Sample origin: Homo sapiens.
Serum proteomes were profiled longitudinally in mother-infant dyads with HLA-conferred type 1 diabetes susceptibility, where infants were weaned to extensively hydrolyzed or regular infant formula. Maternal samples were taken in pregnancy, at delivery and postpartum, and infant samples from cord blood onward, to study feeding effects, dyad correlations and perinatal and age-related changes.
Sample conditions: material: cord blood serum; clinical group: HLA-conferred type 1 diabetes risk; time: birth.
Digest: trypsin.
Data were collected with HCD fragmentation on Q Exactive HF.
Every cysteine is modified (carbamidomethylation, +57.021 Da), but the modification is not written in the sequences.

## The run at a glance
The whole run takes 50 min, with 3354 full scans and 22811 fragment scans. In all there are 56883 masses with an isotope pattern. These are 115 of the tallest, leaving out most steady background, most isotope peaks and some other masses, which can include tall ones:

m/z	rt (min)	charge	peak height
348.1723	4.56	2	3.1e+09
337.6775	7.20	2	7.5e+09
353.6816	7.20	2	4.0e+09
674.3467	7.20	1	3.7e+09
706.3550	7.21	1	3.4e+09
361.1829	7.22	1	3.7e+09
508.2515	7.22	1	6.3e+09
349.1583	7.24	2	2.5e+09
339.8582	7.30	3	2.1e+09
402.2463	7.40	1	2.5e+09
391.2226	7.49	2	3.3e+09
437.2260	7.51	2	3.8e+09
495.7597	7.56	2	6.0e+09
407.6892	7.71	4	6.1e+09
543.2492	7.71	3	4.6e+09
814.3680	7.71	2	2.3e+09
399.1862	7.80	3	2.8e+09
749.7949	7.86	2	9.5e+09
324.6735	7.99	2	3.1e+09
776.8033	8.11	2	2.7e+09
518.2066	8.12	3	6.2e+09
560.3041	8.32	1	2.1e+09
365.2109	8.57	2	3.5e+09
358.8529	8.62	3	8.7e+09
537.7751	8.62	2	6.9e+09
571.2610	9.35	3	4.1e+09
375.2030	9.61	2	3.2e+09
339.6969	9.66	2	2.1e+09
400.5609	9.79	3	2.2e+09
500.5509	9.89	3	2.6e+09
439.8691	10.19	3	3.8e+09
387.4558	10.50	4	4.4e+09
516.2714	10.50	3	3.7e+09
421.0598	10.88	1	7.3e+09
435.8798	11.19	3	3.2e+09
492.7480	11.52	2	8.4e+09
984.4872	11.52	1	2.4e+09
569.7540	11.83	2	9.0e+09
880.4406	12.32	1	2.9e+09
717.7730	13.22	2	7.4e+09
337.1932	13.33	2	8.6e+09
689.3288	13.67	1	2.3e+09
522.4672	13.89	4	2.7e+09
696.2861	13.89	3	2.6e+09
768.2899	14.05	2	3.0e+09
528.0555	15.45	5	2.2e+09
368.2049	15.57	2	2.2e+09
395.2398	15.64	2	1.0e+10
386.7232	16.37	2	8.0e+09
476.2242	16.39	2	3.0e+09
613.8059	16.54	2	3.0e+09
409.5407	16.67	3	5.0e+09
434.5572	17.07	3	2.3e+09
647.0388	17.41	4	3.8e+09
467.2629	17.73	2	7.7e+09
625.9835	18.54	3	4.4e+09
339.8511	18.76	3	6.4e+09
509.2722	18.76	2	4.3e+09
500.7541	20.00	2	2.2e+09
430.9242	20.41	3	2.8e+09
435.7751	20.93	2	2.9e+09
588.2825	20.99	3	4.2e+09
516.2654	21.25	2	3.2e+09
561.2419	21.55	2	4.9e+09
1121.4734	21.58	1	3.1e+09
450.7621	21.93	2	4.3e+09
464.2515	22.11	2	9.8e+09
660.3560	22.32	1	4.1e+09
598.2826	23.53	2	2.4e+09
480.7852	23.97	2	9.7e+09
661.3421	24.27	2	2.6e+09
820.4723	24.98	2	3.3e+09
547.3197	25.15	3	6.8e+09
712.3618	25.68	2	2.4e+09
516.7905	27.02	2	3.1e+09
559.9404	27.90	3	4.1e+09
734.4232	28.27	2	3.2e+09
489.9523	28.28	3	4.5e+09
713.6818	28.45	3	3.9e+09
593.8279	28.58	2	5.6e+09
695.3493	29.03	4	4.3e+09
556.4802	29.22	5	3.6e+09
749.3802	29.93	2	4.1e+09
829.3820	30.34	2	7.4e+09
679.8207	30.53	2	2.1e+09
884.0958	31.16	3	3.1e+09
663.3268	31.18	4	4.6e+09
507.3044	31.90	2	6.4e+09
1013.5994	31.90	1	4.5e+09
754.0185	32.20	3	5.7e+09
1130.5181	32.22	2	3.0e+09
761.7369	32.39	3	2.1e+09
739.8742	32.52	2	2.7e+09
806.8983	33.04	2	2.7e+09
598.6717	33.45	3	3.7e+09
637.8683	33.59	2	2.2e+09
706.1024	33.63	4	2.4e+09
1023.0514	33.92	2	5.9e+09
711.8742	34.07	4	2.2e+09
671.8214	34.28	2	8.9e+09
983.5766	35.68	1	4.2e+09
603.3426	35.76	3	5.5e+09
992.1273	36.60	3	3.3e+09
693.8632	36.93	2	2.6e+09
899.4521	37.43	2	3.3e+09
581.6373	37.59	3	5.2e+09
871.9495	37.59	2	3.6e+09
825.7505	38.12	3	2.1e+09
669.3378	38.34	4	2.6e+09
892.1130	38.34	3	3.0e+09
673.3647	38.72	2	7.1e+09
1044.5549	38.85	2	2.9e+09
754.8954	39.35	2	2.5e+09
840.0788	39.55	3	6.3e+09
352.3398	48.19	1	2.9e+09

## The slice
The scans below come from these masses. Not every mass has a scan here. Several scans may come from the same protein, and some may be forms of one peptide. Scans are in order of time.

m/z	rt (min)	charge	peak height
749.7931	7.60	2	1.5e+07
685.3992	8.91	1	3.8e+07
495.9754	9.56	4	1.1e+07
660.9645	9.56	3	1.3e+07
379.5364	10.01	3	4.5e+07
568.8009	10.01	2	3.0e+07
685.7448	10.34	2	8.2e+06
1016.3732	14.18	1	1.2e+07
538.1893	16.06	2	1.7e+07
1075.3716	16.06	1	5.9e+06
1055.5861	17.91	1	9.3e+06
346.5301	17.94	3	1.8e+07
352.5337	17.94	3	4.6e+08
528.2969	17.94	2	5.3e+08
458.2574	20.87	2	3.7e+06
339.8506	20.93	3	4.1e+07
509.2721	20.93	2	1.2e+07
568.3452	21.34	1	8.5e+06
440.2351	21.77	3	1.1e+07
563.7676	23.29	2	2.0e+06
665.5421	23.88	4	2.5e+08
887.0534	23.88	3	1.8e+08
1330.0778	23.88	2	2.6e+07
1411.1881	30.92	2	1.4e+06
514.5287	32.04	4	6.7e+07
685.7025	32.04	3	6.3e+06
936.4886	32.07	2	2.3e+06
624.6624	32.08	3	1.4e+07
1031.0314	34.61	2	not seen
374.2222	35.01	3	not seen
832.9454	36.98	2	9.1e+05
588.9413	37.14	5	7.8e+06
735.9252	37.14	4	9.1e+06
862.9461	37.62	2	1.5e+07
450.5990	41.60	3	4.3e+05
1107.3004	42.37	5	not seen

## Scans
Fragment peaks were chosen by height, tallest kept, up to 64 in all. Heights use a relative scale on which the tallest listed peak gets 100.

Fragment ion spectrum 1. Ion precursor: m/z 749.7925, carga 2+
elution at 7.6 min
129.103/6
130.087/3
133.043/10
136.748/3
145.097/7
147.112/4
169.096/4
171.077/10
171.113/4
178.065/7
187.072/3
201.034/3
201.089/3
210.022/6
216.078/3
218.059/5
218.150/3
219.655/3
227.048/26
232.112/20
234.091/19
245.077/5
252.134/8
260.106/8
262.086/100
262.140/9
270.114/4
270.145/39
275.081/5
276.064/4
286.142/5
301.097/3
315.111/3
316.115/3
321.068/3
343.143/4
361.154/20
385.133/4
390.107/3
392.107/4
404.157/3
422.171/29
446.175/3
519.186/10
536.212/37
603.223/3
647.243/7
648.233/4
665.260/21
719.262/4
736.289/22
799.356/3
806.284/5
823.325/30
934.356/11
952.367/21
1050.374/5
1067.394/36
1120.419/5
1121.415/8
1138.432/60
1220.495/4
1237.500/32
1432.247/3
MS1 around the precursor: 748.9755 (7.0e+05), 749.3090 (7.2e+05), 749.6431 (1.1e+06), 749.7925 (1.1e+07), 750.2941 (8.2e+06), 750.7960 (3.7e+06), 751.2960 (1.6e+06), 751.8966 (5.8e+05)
Explained peaks: [(147.11, "y1"), (262.14, "y2"), (422.17, "y3"), (536.21, "y4"), (665.26, "y5"), (736.29, "y6"), (823.33, "y7"), (952.37, "y8"), (1067.39, "y9"), (1138.43, "y10"), (1237.50, "y11"), (262.09, "b2"), (361.15, "b3"), (129.10, "y1-H2O"), (130.09, "y1-NH3"), (404.16, "y3-H2O"), (519.19, "y4-NH3"), (647.24, "y5-H2O"), (648.23, "y5-NH3"), (719.26, "y6-NH3"), (934.36, "y8-H2O"), (1050.37, "y9-NH3"), (1120.42, "y10-H2O"), (1121.42, "y10-NH3"), (343.14, "b3-H2O"), (234.09, "a2"), (171.11, "internal VA"), (187.07, "internal AD"), (232.11, "internal CV-CO"), (245.08, "internal DE"), (260.11, "internal CV"), (275.08, "internal NC"), (276.06, "internal CD"), (286.14, "internal VAD"), (316.12, "internal ADE"), (390.11, "internal NCD"), (133.04, "imm(C(cam))")]
Peptide: TCVADESAENCDK, very high
Protein: Albumin (ALB, P02768)

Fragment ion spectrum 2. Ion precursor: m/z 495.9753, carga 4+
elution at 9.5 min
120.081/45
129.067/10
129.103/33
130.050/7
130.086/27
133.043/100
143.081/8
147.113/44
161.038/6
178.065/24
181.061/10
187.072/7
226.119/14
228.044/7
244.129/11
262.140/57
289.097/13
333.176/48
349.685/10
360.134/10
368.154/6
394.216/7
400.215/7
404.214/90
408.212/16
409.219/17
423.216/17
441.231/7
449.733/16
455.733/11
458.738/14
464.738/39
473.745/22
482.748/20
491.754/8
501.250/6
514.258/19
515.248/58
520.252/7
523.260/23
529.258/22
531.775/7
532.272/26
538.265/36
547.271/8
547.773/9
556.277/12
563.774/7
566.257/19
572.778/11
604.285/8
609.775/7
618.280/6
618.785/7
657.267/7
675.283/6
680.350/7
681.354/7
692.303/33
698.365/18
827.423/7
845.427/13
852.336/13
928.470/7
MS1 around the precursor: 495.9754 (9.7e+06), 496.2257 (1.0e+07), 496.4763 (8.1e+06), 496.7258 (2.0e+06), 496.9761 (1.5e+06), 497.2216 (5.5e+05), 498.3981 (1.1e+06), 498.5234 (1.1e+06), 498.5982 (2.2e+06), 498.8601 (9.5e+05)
Explained peaks: [(147.11, "y1"), (262.14, "y2"), (333.18, "y3"), (404.21, "y4"), (532.27, "y5"), (692.30, "y6"), (852.34, "y7"), (681.35, "b4"), (129.10, "y1-H2O"), (130.09, "y1-NH3"), (244.13, "y2-H2O"), (514.26, "y5-H2O"), (515.25, "y5-NH3"), (675.28, "y6-NH3"), (441.23, "b6-H2O++"), (491.75, "b7-H2O++"), (556.28, "b8-H2O++"), (143.08, "internal AA"), (187.07, "internal AD"), (289.10, "internal CQ"), (360.13, "internal CQA"), (120.08, "imm(F)"), (133.04, "imm(C(cam))")]
Peptide: RYK(+162.05)AAFTECCQAADK, high
Protein: Albumin (ALB, P02768)

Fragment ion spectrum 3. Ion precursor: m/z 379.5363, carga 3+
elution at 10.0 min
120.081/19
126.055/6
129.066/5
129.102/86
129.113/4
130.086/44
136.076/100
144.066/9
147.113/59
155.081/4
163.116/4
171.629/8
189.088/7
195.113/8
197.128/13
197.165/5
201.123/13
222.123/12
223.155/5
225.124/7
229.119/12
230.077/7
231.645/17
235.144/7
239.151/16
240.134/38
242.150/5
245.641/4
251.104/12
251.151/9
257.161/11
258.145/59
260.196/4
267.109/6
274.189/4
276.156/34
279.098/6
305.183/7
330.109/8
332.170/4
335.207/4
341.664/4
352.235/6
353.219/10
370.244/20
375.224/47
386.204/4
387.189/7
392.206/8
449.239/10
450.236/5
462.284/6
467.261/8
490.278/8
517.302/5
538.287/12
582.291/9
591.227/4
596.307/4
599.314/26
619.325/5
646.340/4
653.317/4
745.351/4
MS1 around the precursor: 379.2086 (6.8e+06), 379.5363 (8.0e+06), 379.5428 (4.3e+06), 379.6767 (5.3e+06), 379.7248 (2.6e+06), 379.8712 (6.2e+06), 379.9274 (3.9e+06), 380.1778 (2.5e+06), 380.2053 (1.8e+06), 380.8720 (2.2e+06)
Explained peaks: [(147.11, "y1"), (276.16, "y2"), (375.22, "y3"), (538.29, "y4"), (653.32, "y5"), (257.16, "b2"), (370.24, "b3"), (599.31, "b5"), (129.10, "y1-H2O"), (130.09, "y1-NH3"), (258.15, "y2-H2O"), (239.15, "b2-H2O"), (240.13, "b2-NH3"), (352.24, "b3-H2O"), (353.22, "b3-NH3"), (467.26, "b4-NH3"), (582.29, "b5-NH3"), (745.35, "b6-NH3"), (201.12, "internal VE-CO"), (229.12, "internal VE"), (230.08, "internal ND"), (242.15, "internal QI"), (251.10, "internal DY-CO"), (279.10, "internal DY"), (136.08, "imm(Y)")]
Peptide: KQINDYVEK, very high
Protein: Alpha-1-antitrypsin (SERPINA1, P01009)

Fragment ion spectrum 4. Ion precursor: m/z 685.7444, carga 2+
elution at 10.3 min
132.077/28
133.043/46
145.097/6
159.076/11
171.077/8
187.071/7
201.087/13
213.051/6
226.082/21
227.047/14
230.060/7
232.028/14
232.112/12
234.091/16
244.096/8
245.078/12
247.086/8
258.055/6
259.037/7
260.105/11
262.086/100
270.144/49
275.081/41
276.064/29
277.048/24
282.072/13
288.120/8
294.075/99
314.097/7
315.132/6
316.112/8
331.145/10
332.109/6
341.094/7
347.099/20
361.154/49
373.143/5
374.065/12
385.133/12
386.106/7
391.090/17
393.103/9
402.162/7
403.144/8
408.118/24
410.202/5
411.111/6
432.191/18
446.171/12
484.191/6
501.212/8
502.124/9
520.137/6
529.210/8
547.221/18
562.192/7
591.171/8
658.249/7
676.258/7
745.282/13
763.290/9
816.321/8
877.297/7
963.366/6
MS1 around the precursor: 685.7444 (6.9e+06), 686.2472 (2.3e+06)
Against scan 1, this peptide measures about 128.10 Da lighter. Shared peaks include that scan's b2 and b3. Moved by the same mass: scan 1's y3 to 294.08 (y2 here), y4 to 408.12 (y3 here).
Explained peaks: [(294.08, "y2"), (408.12, "y3"), (262.09, "b2"), (361.15, "b3"), (432.19, "b4"), (547.22, "b5"), (676.26, "b6"), (763.29, "b7"), (963.37, "b9"), (276.06, "y2-H2O"), (391.09, "y3-NH3"), (520.14, "y4-NH3"), (591.17, "y5-NH3"), (529.21, "b5-H2O"), (658.25, "b6-H2O"), (745.28, "b7-H2O"), (816.32, "b8-H2O"), (234.09, "a2"), (159.08, "internal SA"), (187.07, "internal AD"), (201.09, "internal AE"), (232.11, "internal CV-CO"), (245.08, "internal DE"), (247.09, "internal NC-CO"), (260.11, "internal CV"), (275.08, "internal NC"), (288.12, "internal ESA"), (314.10, "internal DES-H2O"), (315.13, "internal AEN"), (316.11, "internal ADE"), (331.15, "internal CVA"), (332.11, "internal DES"), (402.16, "internal SAEN"), (403.14, "internal ADES"), (446.17, "internal CVAD"), (133.04, "imm(C(cam))")]
Peptide: TCVADESAENCD, very high
Protein: Albumin (ALB, P02768)

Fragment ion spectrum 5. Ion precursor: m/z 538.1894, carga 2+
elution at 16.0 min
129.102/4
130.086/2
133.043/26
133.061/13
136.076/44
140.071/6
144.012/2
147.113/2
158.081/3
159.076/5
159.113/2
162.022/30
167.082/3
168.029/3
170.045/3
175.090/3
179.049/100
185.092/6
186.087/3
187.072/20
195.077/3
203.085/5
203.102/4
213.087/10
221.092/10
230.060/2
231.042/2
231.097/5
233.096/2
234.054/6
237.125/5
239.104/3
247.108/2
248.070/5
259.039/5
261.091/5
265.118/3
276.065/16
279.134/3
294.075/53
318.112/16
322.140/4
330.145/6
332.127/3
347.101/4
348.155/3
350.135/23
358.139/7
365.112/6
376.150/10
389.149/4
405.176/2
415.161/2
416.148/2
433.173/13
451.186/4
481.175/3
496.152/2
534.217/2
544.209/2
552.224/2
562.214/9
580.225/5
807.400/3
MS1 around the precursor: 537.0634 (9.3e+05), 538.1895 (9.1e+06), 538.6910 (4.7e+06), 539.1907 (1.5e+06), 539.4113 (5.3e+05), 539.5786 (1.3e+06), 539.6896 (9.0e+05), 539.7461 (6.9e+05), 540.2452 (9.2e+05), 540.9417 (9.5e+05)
Explained peaks: [(179.05, "y1"), (294.08, "y2"), (365.11, "y3"), (496.15, "y4"), (231.10, "b2"), (451.19, "b4"), (580.23, "b5"), (276.07, "y2-H2O"), (347.10, "y3-H2O"), (213.09, "b2-H2O"), (376.15, "b3-H2O"), (433.17, "b4-H2O"), (562.21, "b5-H2O"), (203.10, "a2"), (159.08, "internal GE-CO"), (175.09, "internal MA-CO"), (187.07, "internal GE"), (203.09, "internal MA"), (221.09, "internal YG"), (233.10, "internal EM-CO"), (237.13, "internal TY-CO"), (247.11, "internal TY-H2O"), (261.09, "internal EM"), (265.12, "internal TY"), (318.11, "internal GEM"), (322.14, "internal TYG"), (332.13, "internal EMA"), (350.14, "internal YGE"), (389.15, "internal GEMA"), (481.18, "internal YGEM"), (133.04, "imm(C(cam))"), (136.08, "imm(Y)")]
Peptide: ETYGEMADC, very high
Protein: Albumin (ALB, P02768)

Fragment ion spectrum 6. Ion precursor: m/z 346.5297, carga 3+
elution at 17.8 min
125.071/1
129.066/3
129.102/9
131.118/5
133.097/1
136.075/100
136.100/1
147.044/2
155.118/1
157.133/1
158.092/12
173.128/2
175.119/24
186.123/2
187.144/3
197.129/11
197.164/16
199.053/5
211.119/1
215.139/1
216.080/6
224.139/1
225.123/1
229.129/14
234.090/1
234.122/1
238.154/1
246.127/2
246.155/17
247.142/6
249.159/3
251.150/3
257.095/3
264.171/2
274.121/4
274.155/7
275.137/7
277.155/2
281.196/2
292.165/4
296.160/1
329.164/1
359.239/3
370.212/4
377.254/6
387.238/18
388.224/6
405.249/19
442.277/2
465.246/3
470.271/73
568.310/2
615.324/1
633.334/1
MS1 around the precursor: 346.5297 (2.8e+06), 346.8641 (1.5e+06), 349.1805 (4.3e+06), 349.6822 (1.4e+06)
Explained peaks: [(175.12, "y1"), (246.16, "y2"), (359.24, "y3"), (470.27, "y4"), (633.33, "y5"), (292.17, "b2"), (405.25, "b3"), (568.31, "b4"), (158.09, "y1-NH3"), (229.13, "y2-NH3"), (615.32, "y5-H2O"), (274.16, "b2-H2O"), (275.14, "b2-NH3"), (387.24, "b3-H2O"), (388.22, "b3-NH3"), (264.17, "a2"), (377.25, "a3"), (197.13, "internal E(-18.01)I-CO"), (225.12, "internal E(-18.01)I"), (249.16, "internal YL-CO"), (277.16, "internal YL"), (296.16, "internal E(-18.01)IA"), (136.08, "imm(Y)")]
Peptide: KYLYE(-18.01)IAR, high
Protein: Albumin (ALB, P02768)

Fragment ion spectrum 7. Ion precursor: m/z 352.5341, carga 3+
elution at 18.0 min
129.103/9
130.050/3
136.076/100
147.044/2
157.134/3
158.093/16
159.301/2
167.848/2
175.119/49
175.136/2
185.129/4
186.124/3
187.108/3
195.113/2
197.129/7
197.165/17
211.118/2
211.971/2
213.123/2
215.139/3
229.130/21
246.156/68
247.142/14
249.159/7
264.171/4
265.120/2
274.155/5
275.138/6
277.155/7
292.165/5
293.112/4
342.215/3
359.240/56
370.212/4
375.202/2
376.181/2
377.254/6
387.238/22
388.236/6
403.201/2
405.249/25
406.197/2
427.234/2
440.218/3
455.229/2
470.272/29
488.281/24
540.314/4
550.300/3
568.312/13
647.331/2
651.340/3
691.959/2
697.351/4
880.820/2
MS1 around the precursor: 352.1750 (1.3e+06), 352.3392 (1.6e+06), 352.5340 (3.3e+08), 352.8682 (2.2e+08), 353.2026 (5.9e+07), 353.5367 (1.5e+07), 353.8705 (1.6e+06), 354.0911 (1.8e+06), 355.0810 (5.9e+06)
Against scan 6, the neutral mass is about 18.01 Da heavier. Recurring here: that scan's b2, b3, b4, y1, y2 and y3. Shifted by that mass: that scan's y4 to 488.28, y5 to 651.34.
Explained peaks: [(175.12, "y1"), (246.16, "y2"), (359.24, "y3"), (488.28, "y4"), (651.34, "y5"), (292.17, "b2"), (405.25, "b3"), (568.31, "b4"), (697.35, "b5"), (158.09, "y1-NH3"), (229.13, "y2-NH3"), (342.22, "y3-NH3"), (470.27, "y4-H2O"), (274.16, "b2-H2O"), (275.14, "b2-NH3"), (387.24, "b3-H2O"), (550.30, "b4-H2O"), (264.17, "a2"), (377.25, "a3"), (540.31, "a4"), (157.13, "internal IA-CO"), (185.13, "internal IA"), (249.16, "internal YL-CO"), (265.12, "internal YE-CO"), (277.16, "internal YL"), (293.11, "internal YE"), (406.20, "internal LYE"), (440.22, "internal YLY"), (136.08, "imm(Y)")]
Peptide: KYLYEIAR, very high
Protein: Albumin (ALB, P02768)

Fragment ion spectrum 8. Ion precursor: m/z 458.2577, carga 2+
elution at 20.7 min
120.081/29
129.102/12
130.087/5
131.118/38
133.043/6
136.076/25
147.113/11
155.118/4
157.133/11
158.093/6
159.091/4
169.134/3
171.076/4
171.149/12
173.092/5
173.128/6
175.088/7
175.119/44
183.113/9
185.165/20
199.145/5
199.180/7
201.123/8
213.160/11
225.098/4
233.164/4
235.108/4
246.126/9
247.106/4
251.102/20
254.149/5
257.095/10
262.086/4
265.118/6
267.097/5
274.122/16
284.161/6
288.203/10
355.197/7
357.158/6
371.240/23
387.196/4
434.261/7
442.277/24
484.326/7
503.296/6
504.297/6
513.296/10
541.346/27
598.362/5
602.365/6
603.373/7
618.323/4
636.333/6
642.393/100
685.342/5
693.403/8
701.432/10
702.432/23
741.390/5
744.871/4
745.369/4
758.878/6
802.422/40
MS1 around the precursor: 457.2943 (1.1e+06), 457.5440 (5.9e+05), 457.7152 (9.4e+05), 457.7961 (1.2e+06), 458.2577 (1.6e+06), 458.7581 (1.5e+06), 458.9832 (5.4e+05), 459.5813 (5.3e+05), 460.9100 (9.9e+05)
Explained peaks: [(175.12, "y1"), (288.20, "y2"), (371.24, "y3"), (442.28, "y4"), (541.35, "y5"), (642.39, "y6"), (802.42, "y7"), (274.12, "b2"), (741.39, "b7"), (158.09, "y1-NH3"), (357.16, "b3-H2O"), (246.13, "a2"), (173.13, "internal TV-CO"), (183.11, "internal TV-H2O"), (201.12, "internal TV"), (254.15, "internal VAT(-18.01)"), (262.09, "internal CT"), (355.20, "internal TVAT(-18.01)"), (133.04, "imm(C(cam))")]
Peptide: LCTVAT(-18.01)LR, high
Protein: Albumin (ALB, P02768)

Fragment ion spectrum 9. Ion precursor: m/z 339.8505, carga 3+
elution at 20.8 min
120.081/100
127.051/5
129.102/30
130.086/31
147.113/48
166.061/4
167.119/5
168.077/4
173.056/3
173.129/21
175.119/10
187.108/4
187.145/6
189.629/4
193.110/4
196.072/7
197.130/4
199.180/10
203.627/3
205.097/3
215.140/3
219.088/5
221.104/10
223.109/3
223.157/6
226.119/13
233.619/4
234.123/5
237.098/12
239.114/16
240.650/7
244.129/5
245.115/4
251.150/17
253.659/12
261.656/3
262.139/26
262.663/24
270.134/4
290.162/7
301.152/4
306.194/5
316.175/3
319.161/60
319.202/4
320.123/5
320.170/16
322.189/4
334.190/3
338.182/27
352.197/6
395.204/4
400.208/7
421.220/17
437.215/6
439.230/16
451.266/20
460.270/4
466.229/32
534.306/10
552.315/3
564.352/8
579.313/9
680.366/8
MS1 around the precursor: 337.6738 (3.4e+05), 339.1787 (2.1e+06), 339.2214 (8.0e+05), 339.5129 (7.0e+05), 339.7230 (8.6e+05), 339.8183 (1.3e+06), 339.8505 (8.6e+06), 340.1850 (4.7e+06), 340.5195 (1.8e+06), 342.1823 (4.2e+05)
Explained peaks: [(147.11, "y1"), (262.14, "y2"), (319.16, "y3"), (466.23, "y4"), (233.62, "y4++"), (579.31, "y5"), (290.16, "y5++"), (680.37, "y6"), (338.18, "b3"), (439.23, "b4"), (552.32, "b5"), (129.10, "y1-H2O"), (130.09, "y1-NH3"), (244.13, "y2-H2O"), (245.12, "y2-NH3"), (301.15, "y3-H2O"), (400.21, "y7-H2O++"), (320.17, "b3-H2O"), (421.22, "b4-H2O"), (534.31, "b5-H2O"), (173.13, "a2"), (173.06, "internal GD"), (187.15, "internal TL-CO"), (197.13, "internal TL-H2O"), (205.10, "internal FG"), (215.14, "internal TL"), (221.10, "internal HT-H2O"), (223.16, "internal LH-CO"), (239.11, "internal HT"), (251.15, "internal LH"), (320.12, "internal FGD"), (334.19, "internal LHT-H2O"), (352.20, "internal LHT"), (120.08, "imm(F)")]
Peptide: SLHTLFGDK, very high
Protein: Albumin (ALB, P02768)

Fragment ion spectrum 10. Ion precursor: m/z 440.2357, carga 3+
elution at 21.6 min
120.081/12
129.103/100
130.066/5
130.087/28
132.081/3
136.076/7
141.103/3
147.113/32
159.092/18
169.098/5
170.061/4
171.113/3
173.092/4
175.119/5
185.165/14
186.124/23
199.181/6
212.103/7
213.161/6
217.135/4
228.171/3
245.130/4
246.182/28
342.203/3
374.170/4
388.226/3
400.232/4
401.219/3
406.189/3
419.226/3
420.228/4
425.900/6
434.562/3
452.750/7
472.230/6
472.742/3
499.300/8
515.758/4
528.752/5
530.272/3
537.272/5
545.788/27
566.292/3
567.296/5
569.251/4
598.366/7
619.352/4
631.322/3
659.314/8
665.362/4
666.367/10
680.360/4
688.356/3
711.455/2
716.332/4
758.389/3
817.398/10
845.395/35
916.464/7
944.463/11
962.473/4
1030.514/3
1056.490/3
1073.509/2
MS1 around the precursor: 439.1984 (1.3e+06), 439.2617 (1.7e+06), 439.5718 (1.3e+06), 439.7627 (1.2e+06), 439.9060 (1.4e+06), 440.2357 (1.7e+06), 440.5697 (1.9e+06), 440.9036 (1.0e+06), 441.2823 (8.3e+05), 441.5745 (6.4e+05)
Explained peaks: [(147.11, "y1"), (246.18, "y2"), (619.35, "y5"), (388.23, "y6++"), (452.75, "y7++"), (545.79, "y8++"), (944.46, "b7"), (472.74, "b7++"), (1073.51, "b8"), (537.27, "b8++"), (129.10, "y1-H2O"), (130.09, "y1-NH3"), (228.17, "y2-H2O"), (212.10, "b2-NH3"), (1056.49, "b8-NH3"), (528.75, "b8-NH3++"), (434.56, "precursor-NH3+++"), (374.17, "internal PFE"), (472.23, "internal WER"), (530.27, "internal ERPF"), (120.08, "imm(F)"), (159.09, "imm(W)")]
Peptide: (+43.01)-GKWERPFEVK, moderate
Protein: Alpha-1-antitrypsin (SERPINA1, P01009), if the peptide is right

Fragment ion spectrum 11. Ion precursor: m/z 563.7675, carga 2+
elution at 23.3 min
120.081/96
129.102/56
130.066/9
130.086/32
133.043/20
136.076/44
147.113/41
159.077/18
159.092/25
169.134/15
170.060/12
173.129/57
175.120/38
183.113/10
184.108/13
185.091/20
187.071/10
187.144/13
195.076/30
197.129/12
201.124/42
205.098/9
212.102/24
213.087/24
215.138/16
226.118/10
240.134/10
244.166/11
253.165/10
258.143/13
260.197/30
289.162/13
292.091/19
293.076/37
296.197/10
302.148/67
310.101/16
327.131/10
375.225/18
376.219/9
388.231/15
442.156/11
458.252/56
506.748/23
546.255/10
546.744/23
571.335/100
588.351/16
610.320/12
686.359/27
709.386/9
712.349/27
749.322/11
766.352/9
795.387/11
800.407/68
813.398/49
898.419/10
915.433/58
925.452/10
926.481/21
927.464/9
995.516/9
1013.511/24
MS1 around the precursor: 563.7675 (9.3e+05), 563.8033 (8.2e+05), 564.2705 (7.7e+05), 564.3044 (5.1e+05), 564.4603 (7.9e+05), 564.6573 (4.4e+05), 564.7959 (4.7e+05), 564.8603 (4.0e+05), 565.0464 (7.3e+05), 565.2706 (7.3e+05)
Explained peaks: [(205.10, "y1"), (302.15, "y2"), (458.25, "y3"), (571.34, "y4"), (686.36, "y5"), (800.41, "y6"), (915.43, "y7"), (506.75, "y8++"), (212.10, "b2"), (327.13, "b3"), (195.08, "b2-NH3"), (310.10, "b3-NH3"), (184.11, "a2"), (442.16, "internal PDND"), (159.09, "imm(W)")]
Peptide: NPDNDIRPW, very high
Protein: Coagulation factor XII (F12, P00748)

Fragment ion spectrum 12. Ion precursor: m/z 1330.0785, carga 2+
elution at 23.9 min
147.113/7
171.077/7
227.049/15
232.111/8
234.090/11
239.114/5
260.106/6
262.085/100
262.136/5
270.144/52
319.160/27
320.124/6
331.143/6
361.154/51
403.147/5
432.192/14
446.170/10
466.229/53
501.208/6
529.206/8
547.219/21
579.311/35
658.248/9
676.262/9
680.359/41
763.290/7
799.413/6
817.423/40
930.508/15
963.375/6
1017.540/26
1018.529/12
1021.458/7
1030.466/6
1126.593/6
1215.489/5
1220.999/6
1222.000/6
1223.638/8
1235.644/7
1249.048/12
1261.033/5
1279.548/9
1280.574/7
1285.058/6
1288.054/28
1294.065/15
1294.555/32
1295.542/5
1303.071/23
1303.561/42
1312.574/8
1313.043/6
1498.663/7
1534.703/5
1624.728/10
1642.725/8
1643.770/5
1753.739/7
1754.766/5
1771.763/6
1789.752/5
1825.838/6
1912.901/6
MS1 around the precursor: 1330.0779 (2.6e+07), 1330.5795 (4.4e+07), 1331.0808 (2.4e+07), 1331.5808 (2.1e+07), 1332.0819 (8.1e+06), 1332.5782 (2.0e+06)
Relative to scan 1, this peptide measures about 1160.57 Da heavier. The peaks in common include that scan's b2, b3, y1 and y2. Shifted by that mass: scan 1's y5 to 1825.84 (y14 here).
Explained peaks: [(147.11, "y1"), (262.14, "y2"), (319.16, "y3"), (466.23, "y4"), (579.31, "y5"), (680.36, "y6"), (817.42, "y7"), (930.51, "y8"), (1017.54, "y9"), (1825.84, "y14"), (1279.55, "y21++"), (262.09, "b2"), (361.15, "b3"), (432.19, "b4"), (547.22, "b5"), (676.26, "b6"), (763.29, "b7"), (963.38, "b9"), (799.41, "y7-H2O"), (529.21, "b5-H2O"), (658.25, "b6-H2O"), (234.09, "a2"), (232.11, "internal CV-CO"), (239.11, "internal HT"), (260.11, "internal CV"), (320.12, "internal FGD"), (331.14, "internal CVA"), (403.15, "internal ADES"), (446.17, "internal CVAD")]
Peptide: TCVADESAENCDK(+162.05)SLHTLFGDK, high
Protein: Albumin (ALB, P02768)

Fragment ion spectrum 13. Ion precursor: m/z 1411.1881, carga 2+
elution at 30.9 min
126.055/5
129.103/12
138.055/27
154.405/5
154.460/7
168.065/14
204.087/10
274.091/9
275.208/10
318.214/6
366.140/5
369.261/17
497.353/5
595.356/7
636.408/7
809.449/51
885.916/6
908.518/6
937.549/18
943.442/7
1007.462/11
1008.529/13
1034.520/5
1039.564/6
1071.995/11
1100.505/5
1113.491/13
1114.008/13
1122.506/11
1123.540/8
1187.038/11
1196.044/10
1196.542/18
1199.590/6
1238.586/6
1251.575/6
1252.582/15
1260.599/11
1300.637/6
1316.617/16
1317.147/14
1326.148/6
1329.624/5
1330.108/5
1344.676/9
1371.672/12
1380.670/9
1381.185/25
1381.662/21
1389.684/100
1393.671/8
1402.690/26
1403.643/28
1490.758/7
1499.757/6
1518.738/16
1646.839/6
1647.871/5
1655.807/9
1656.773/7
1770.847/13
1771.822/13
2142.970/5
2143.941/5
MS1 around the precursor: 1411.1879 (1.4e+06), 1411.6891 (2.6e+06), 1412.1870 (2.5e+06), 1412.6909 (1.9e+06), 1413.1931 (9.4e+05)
Explained peaks: [(318.21, "y2"), (1114.01, "y18++"), (369.26, "b3"), (595.36, "b5"), (809.45, "b7"), (908.52, "b8"), (1039.56, "b9"), (1199.59, "b10"), (1300.64, "b11"), (1371.67, "b12"), (1518.74, "b13"), (1655.81, "b14"), (1770.85, "b15"), (885.92, "b15++"), (1007.46, "b17++"), (2142.97, "b18"), (1072.00, "b18++"), (1122.51, "b19++"), (1196.04, "b20++"), (1252.58, "b21++"), (129.10, "y1-H2O"), (1034.52, "y8-NH3"), (1113.49, "b19-H2O++"), (1187.04, "b20-H2O++"), (1329.62, "b22-NH3++"), (1490.76, "a13"), (1402.69, "precursor-NH3++"), (1196.54, "b20++ M+1")]
Peptide: LVRPEVDVMCTAFHDNEETFLK(+43.01)K, high
Protein: Albumin (ALB, P02768)

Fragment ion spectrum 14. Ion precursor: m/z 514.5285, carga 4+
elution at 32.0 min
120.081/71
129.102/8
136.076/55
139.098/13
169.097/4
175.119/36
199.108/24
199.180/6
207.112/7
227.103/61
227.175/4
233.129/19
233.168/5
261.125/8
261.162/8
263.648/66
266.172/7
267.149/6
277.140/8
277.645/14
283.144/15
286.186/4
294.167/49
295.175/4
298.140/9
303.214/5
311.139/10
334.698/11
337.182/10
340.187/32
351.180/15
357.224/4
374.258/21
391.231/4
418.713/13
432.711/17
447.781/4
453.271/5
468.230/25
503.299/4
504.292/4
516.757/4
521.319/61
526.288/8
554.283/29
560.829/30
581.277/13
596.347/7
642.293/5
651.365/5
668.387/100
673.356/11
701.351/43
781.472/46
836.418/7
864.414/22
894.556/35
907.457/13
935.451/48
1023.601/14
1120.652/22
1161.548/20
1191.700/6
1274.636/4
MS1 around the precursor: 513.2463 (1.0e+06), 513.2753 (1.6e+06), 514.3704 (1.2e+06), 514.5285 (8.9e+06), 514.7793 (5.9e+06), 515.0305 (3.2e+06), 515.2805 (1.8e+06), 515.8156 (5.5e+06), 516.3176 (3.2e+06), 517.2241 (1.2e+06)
Explained peaks: [(175.12, "y1"), (303.21, "y2"), (521.32, "y4"), (261.16, "y4++"), (668.39, "y5"), (334.70, "y5++"), (781.47, "y6"), (894.56, "y7"), (447.78, "y7++"), (1023.60, "y8"), (1120.65, "y9"), (560.83, "y9++"), (596.35, "y10++"), (294.17, "b2"), (554.28, "b4"), (277.65, "b4++"), (701.35, "b5"), (351.18, "b5++"), (864.41, "b6"), (432.71, "b6++"), (935.45, "b7"), (468.23, "b7++"), (516.76, "b8++"), (1161.55, "b9"), (581.28, "b9++"), (1274.64, "b10"), (286.19, "y2-NH3"), (357.22, "y3-NH3"), (504.29, "y4-NH3"), (651.37, "y5-NH3"), (503.30, "y8-H2O++"), (277.14, "b2-NH3"), (266.17, "a2"), (526.29, "a4"), (673.36, "a5"), (836.42, "a6"), (907.46, "a7"), (169.10, "internal AP"), (199.11, "internal PE-CO"), (199.18, "internal LL-CO"), (227.10, "internal PE"), (227.18, "internal LL"), (233.13, "internal PY-CO"), (261.13, "internal PY"), (283.14, "internal YF-CO"), (298.14, "internal APE"), (311.14, "internal YF"), (340.19, "internal PEL"), (453.27, "internal PELL"), (642.29, "internal PYFYA"), (120.08, "imm(F)"), (136.08, "imm(Y)")]
Peptide: RHPYFYAPELLFFAKR, very high
Protein: Albumin (ALB, P02768)

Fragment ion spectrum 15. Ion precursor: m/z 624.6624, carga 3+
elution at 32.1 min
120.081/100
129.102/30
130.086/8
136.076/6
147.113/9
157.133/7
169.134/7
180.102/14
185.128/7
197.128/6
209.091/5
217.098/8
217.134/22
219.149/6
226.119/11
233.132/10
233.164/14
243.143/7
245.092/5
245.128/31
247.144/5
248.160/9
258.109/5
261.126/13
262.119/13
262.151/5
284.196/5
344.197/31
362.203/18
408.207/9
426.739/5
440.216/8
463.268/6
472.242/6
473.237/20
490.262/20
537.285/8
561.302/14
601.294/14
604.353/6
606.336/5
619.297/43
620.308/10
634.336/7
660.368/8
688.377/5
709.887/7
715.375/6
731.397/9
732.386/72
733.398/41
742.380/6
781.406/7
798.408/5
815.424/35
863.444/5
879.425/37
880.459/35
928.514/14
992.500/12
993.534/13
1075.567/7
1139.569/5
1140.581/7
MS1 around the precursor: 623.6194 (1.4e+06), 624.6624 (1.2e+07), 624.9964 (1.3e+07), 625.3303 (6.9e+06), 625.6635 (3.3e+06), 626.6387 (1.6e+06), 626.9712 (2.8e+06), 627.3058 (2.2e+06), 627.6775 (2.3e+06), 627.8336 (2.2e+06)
Explained peaks: [(147.11, "y1"), (248.16, "y2"), (362.20, "y3"), (490.26, "y4"), (619.30, "y5"), (732.39, "y6"), (879.43, "y7"), (440.22, "y7++"), (992.50, "y8"), (1139.57, "y9"), (262.12, "b2"), (634.34, "b5"), (733.40, "b6"), (880.46, "b7"), (1140.58, "b9"), (863.44, "b14++"), (129.10, "y1-H2O"), (130.09, "y1-NH3"), (344.20, "y3-H2O"), (473.24, "y4-NH3"), (601.29, "y5-H2O"), (715.38, "y6-NH3"), (815.42, "y7-CH4SO"), (928.51, "y8-CH4SO"), (245.09, "b2-NH3"), (606.34, "a5"), (217.13, "internal PF-CO"), (219.15, "internal FV-CO"), (233.13, "internal LM(+15.99)-CO"), (243.14, "internal NK"), (245.13, "internal PF"), (247.14, "internal FV"), (258.11, "internal EQ"), (261.13, "internal LM(+15.99)"), (604.35, "internal PFVFL"), (120.08, "imm(F)")]
Peptide: FNKPFVFLM(+15.99)IEQNTK, very high
Protein: Alpha-1-antitrypsin (SERPINA1, P01009)

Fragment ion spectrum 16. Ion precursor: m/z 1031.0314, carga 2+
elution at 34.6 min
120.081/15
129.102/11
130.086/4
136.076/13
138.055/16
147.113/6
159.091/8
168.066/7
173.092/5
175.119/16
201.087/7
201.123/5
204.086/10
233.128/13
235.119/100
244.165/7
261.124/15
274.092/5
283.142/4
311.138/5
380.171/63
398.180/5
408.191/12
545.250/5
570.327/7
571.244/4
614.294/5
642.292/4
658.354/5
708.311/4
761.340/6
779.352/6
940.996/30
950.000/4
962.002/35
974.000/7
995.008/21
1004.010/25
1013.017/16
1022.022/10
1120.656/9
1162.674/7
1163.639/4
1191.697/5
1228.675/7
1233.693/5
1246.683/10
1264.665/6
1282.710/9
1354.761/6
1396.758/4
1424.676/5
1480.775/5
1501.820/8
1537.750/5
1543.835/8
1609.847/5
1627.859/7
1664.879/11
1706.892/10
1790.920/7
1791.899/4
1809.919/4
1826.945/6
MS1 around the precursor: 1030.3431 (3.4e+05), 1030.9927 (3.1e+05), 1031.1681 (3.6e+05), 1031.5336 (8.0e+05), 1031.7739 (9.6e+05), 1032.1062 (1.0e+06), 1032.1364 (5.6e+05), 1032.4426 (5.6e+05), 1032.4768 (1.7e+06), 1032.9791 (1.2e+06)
Explained peaks: [(175.12, "y1"), (1282.71, "y9"), (1826.95, "y13"), (235.12, "b2"), (398.18, "b3"), (545.25, "b4"), (708.31, "b5"), (779.35, "b6"), (1809.92, "y13-NH3"), (380.17, "b3-H2O"), (761.34, "b6-H2O"), (1022.02, "precursor-H2O++"), (408.19, "internal PYF"), (642.29, "internal PYFYA"), (120.08, "imm(F)"), (136.08, "imm(Y)")]
Peptide: HPYFYAPELLFFAK(+162.05)R, low
Protein: Albumin (ALB, P02768), if the peptide is right

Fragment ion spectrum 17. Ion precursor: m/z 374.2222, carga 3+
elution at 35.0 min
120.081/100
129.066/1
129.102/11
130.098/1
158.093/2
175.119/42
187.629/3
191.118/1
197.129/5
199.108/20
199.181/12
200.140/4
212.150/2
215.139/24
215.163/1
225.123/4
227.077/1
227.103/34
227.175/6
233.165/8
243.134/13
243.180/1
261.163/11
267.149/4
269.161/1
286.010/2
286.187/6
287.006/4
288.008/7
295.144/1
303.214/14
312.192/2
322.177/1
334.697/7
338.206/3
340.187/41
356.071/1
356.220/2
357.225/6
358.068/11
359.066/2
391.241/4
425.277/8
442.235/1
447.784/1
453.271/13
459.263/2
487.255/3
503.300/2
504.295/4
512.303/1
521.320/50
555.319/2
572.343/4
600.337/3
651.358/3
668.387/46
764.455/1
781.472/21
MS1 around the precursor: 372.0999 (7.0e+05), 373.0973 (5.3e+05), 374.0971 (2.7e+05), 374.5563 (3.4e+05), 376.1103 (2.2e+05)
Against scan 14, this peptide measures about 934.44 Da lighter. Recurring here: scan 14's y1, y2, y4, y4++, y5, y5++, y6 and y7++. Shifted by that mass: that scan's b9 to 227.10 (b2 here), b10 to 340.19 (b3 here).
Explained peaks: [(175.12, "y1"), (303.21, "y2"), (187.63, "y3++"), (521.32, "y4"), (261.16, "y4++"), (668.39, "y5"), (334.70, "y5++"), (781.47, "y6"), (391.24, "y6++"), (447.78, "y7++"), (512.30, "y8++"), (227.10, "b2"), (340.19, "b3"), (453.27, "b4"), (600.34, "b5"), (158.09, "y1-NH3"), (286.19, "y2-NH3"), (357.23, "y3-NH3"), (504.30, "y4-NH3"), (651.36, "y5-NH3"), (503.30, "y8-H2O++"), (322.18, "b3-H2O"), (199.11, "a2"), (312.19, "a3"), (425.28, "a4"), (572.34, "a5"), (199.18, "internal LL-CO"), (200.14, "internal AK"), (215.14, "internal EL-CO"), (225.12, "internal EL-H2O"), (227.18, "internal LL"), (243.13, "internal EL"), (267.15, "internal FF-CO"), (295.14, "internal FF"), (338.21, "internal ELL-H2O"), (356.22, "internal ELL"), (120.08, "imm(F)")]
Peptide: PELLFFAKR, very high
Protein: Albumin (ALB, P02768)

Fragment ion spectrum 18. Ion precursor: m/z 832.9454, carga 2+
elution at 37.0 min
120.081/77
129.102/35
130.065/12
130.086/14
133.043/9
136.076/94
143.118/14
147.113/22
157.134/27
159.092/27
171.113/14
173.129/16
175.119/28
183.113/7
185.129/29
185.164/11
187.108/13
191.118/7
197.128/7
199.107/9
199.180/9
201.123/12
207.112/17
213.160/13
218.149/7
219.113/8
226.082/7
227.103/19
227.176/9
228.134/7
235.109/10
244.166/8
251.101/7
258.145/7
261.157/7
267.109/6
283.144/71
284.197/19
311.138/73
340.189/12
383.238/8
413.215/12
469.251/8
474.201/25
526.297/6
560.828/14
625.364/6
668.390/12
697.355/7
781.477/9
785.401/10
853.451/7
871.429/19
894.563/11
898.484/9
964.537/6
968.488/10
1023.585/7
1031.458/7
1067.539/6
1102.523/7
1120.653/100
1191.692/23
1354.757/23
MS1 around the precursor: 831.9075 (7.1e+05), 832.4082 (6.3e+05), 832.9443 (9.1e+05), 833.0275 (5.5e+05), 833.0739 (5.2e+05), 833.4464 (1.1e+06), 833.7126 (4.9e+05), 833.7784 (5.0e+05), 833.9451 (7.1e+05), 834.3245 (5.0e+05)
Compared with scan 14, this peptide measures about 390.21 Da lighter. Shared peaks include that scan's y1, y5, y6, y7, y8, y9 and y9++. Shifted by that mass: scan 14's b5 to 311.14 (b2 here), b6 to 474.20 (b3 here).
Explained peaks: [(175.12, "y1"), (668.39, "y5"), (781.48, "y6"), (894.56, "y7"), (1023.59, "y8"), (1120.65, "y9"), (560.83, "y9++"), (1191.69, "y10"), (1354.76, "y11"), (311.14, "b2"), (474.20, "b3"), (283.14, "a2"), (191.12, "internal FA-CO"), (199.11, "internal PE-CO"), (199.18, "internal LL-CO"), (207.11, "internal YA-CO"), (219.11, "internal FA"), (227.10, "internal PE"), (227.18, "internal LL"), (235.11, "internal YA"), (340.19, "internal PEL"), (120.08, "imm(F)"), (136.08, "imm(Y)")]
Peptide: YFYAPELLFFAKR, very high
Protein: Albumin (ALB, P02768)

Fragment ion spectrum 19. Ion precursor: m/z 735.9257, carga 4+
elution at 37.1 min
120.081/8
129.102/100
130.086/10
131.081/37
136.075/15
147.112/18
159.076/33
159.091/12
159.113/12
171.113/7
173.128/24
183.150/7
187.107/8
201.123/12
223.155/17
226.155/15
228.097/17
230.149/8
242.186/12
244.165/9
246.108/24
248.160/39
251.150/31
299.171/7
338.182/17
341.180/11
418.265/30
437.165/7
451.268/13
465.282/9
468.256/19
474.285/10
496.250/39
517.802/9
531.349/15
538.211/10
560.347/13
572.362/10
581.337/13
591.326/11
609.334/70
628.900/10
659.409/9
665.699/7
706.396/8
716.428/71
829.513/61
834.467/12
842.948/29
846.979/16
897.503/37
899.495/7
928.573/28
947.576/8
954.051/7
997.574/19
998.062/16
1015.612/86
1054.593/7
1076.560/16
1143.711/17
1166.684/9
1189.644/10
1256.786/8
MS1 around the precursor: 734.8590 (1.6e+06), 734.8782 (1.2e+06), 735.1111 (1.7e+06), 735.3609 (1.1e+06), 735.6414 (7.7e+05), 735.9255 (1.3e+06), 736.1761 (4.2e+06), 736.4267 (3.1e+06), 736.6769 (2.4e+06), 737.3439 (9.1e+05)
Explained peaks: [(147.11, "y1"), (248.16, "y2"), (418.27, "y4"), (531.35, "y5"), (659.41, "y6"), (716.43, "y7"), (829.51, "y8"), (928.57, "y9"), (1015.61, "y10"), (1143.71, "y11"), (572.36, "y11++"), (1256.79, "y12"), (628.90, "y12++"), (846.98, "y16++"), (897.50, "y17++"), (954.05, "y18++"), (1166.68, "y22++"), (159.08, "b2"), (246.11, "b3"), (496.25, "b5"), (609.33, "b6"), (474.29, "b9++"), (517.80, "b10++"), (842.95, "b16++"), (899.50, "b17++"), (129.10, "y1-H2O"), (130.09, "y1-NH3"), (230.15, "y2-H2O"), (201.12, "y4-NH3++"), (228.10, "b3-H2O"), (341.18, "b4-H2O"), (591.33, "b6-H2O"), (465.28, "b9-H2O++"), (131.08, "a2"), (468.26, "a5"), (581.34, "a6"), (159.11, "internal SV-CO"), (171.11, "internal LG"), (187.11, "internal SV"), (223.16, "internal LH-CO"), (226.16, "internal PK"), (242.19, "internal KL"), (251.15, "internal LH"), (299.17, "internal LGQ"), (338.18, "internal SLH"), (437.17, "internal GTYD"), (451.27, "internal SLHL"), (136.08, "imm(Y)")]
Peptide: SASLHLPKLSITGTYDLKSVLGQLGITK, very high
Protein: Alpha-1-antitrypsin (SERPINA1, P01009)

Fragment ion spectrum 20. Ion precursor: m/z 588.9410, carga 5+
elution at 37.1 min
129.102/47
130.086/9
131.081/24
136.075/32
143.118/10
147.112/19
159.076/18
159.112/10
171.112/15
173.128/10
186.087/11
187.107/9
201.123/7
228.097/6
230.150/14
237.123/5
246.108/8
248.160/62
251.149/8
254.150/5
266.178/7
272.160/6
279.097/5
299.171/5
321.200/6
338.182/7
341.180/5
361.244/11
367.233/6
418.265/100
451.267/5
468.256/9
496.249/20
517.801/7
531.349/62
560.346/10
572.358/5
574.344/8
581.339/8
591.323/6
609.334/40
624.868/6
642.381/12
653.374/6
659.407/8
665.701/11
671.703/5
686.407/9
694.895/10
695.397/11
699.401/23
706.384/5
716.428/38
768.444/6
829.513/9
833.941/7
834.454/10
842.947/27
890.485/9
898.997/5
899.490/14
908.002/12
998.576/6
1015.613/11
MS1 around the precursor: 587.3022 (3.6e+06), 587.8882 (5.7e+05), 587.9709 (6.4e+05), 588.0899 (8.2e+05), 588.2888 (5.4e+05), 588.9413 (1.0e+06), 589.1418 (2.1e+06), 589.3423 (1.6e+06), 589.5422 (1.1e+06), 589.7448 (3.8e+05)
Same neutral mass as scan 19, at another charge and at about the same time. The peaks in common include scan 19's y2, y4, y5, y6, y7, y8, y10 and y11++.
Explained peaks: [(147.11, "y1"), (248.16, "y2"), (361.24, "y3"), (418.27, "y4"), (531.35, "y5"), (266.18, "y5++"), (659.41, "y6"), (716.43, "y7"), (829.51, "y8"), (1015.61, "y10"), (572.36, "y11++"), (686.41, "y13++"), (159.08, "b2"), (246.11, "b3"), (496.25, "b5"), (609.33, "b6"), (706.38, "b7"), (517.80, "b10++"), (574.34, "b11++"), (624.87, "b12++"), (653.37, "b13++"), (842.95, "b16++"), (899.49, "b17++"), (671.70, "b19+++"), (129.10, "y1-H2O"), (130.09, "y1-NH3"), (230.15, "y2-H2O"), (201.12, "y4-NH3++"), (642.38, "y6-NH3"), (321.20, "y6-H2O++"), (699.40, "y7-NH3"), (228.10, "b3-H2O"), (341.18, "b4-H2O"), (591.32, "b6-H2O"), (694.90, "b14-H2O++"), (833.94, "b16-H2O++"), (890.49, "b17-H2O++"), (131.08, "a2"), (468.26, "a5"), (581.34, "a6"), (143.12, "internal LG-CO"), (159.11, "internal SV-CO"), (171.11, "internal LG"), (186.09, "internal GQ"), (187.11, "internal SV"), (251.15, "internal LH"), (254.15, "internal ASL-H2O"), (272.16, "internal ASL"), (279.10, "internal YD"), (299.17, "internal LGQ"), (338.18, "internal SLH"), (451.27, "internal SLHL"), (136.08, "imm(Y)"), (695.40, "b14-H2O++ M+1")]
Peptide: SASLHLPKLSITGTYDLKSVLGQLGITK, very high
Protein: Alpha-1-antitrypsin (SERPINA1, P01009)

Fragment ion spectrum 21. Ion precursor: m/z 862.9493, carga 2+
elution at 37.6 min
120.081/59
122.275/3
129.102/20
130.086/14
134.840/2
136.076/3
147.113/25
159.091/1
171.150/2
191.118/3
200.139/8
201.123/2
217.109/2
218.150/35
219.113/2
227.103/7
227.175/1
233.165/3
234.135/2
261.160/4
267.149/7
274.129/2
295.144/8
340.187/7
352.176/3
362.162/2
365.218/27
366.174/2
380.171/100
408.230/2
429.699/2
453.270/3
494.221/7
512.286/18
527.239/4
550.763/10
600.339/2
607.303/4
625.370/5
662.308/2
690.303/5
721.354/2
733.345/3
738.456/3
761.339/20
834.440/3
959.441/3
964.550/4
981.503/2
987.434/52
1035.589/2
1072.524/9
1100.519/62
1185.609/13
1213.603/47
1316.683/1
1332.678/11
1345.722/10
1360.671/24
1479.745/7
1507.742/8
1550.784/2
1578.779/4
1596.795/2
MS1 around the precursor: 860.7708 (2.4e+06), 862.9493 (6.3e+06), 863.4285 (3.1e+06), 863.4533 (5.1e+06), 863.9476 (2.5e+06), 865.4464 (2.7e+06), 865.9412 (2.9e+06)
Explained peaks: nothing assigned
Peptide: unassigned

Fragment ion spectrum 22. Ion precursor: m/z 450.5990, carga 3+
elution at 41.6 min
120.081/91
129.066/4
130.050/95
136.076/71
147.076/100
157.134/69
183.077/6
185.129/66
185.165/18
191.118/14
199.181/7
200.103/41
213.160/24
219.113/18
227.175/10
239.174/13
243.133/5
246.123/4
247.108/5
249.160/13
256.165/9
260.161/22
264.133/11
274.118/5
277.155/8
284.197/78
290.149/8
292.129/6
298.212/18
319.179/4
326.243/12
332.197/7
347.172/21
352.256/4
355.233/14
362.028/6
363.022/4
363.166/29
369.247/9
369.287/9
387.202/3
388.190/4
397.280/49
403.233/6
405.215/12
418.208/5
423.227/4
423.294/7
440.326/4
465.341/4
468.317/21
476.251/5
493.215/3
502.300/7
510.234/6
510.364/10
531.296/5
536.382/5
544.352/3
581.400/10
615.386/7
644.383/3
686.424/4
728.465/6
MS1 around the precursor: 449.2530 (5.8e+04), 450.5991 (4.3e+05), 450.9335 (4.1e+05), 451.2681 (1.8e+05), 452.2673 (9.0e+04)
Explained peaks: [(147.08, "y1"), (260.16, "y2"), (423.23, "y3"), (185.13, "b2"), (284.20, "b3"), (397.28, "b4"), (510.36, "b5"), (581.40, "b6"), (728.47, "b7"), (129.07, "y1-H2O"), (130.05, "y1-NH3"), (243.13, "y2-NH3"), (405.22, "y3-H2O"), (157.13, "a2"), (369.29, "a4"), (185.17, "internal LV-CO"), (191.12, "internal AF-CO"), (199.18, "internal LI-CO"), (200.10, "internal AQ"), (213.16, "internal LV"), (219.11, "internal AF"), (227.18, "internal LI"), (249.16, "internal YL-CO"), (264.13, "internal QY-CO"), (277.16, "internal YL"), (290.15, "internal AFA"), (292.13, "internal QY"), (298.21, "internal LIA"), (326.24, "internal LVL"), (332.20, "internal IAF"), (347.17, "internal FAQ"), (363.17, "internal AQY"), (403.23, "internal IAFA"), (418.21, "internal AFAQ"), (476.25, "internal AQYL"), (510.23, "internal FAQY"), (120.08, "imm(F)"), (136.08, "imm(Y)")]
Peptide: ALVLIAFAQYLQ, very high
Protein: Albumin (ALB, P02768)

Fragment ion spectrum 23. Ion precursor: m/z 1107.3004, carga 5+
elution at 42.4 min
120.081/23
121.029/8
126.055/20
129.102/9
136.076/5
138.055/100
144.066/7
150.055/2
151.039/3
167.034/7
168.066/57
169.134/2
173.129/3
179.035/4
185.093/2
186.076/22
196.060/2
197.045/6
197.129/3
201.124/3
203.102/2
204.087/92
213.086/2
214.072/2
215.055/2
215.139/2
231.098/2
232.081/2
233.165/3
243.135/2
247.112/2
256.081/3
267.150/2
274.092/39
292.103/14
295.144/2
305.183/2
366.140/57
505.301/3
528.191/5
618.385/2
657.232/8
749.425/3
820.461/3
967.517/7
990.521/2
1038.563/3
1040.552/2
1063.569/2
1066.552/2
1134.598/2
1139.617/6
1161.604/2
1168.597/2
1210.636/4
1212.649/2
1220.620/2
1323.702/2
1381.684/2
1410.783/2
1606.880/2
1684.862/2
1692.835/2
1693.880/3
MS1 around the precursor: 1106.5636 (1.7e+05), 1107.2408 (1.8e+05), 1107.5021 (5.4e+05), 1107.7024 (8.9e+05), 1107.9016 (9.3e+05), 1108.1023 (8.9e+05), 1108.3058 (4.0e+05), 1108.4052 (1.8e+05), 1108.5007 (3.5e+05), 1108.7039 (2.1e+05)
Explained peaks: nothing assigned
Peptide: unidentified

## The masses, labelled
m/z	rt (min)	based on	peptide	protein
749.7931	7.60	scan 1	TCVADESAENCDK	ALB
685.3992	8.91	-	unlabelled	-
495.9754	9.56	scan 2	RYK(+162.05)AAFTECCQAADK	ALB
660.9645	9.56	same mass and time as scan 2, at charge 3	RYK(+162.05)AAFTECCQAADK	ALB
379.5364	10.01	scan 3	KQINDYVEK	SERPINA1
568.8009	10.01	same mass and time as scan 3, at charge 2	KQINDYVEK	SERPINA1
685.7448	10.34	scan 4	TCVADESAENCD	ALB
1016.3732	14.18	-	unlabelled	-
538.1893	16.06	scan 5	ETYGEMADC	ALB
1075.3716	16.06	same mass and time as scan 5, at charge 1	ETYGEMADC	ALB
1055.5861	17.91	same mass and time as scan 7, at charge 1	KYLYEIAR	ALB
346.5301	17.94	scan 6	KYLYE(-18.01)IAR	ALB
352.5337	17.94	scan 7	KYLYEIAR	ALB
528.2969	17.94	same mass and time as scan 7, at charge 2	KYLYEIAR	ALB
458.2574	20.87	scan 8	LCTVAT(-18.01)LR	ALB
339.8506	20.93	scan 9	SLHTLFGDK	ALB
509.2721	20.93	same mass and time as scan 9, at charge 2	SLHTLFGDK	ALB
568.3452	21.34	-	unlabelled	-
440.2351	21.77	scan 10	(+43.01)-GKWERPFEVK (uncertain)	SERPINA1, if the peptide is right
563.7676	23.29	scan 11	NPDNDIRPW	F12
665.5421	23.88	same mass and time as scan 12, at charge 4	TCVADESAENCDK(+162.05)SLHTLFGDK	ALB
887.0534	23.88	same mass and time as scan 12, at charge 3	TCVADESAENCDK(+162.05)SLHTLFGDK	ALB
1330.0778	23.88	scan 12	TCVADESAENCDK(+162.05)SLHTLFGDK	ALB
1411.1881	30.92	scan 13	LVRPEVDVMCTAFHDNEETFLK(+43.01)K	ALB
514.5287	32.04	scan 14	RHPYFYAPELLFFAKR	ALB
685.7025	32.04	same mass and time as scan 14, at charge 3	RHPYFYAPELLFFAKR	ALB
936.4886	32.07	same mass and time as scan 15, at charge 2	FNKPFVFLM(+15.99)IEQNTK	SERPINA1
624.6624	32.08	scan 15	FNKPFVFLM(+15.99)IEQNTK	SERPINA1
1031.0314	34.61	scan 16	HPYFYAPELLFFAK(+162.05)R (only a guess)	ALB, if the peptide is right
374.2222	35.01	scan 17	PELLFFAKR	ALB
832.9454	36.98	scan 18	YFYAPELLFFAKR	ALB
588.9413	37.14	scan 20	SASLHLPKLSITGTYDLKSVLGQLGITK	SERPINA1
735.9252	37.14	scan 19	SASLHLPKLSITGTYDLKSVLGQLGITK	SERPINA1
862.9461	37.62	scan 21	unlabelled	-
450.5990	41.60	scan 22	ALVLIAFAQYLQ	ALB
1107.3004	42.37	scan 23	unlabelled	-

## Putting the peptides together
- Scans 1, 2, 4, 5, 6, 7, 8, 9, 12, 13, 14, 17, 18 and 22: 13 peptides of Albumin (ALB, P02768). These scans cover residues 45-56, 76-114 and 139-198 of its 609 residues. Scan 16 may belong here too.
- Scans 3, 15, 19 and 20: 3 peptides of Alpha-1-antitrypsin (SERPINA1, P01009). These scans cover residues 179-187, 307-334 and 390-404 of its 418 residues. Scan 10 may belong here too.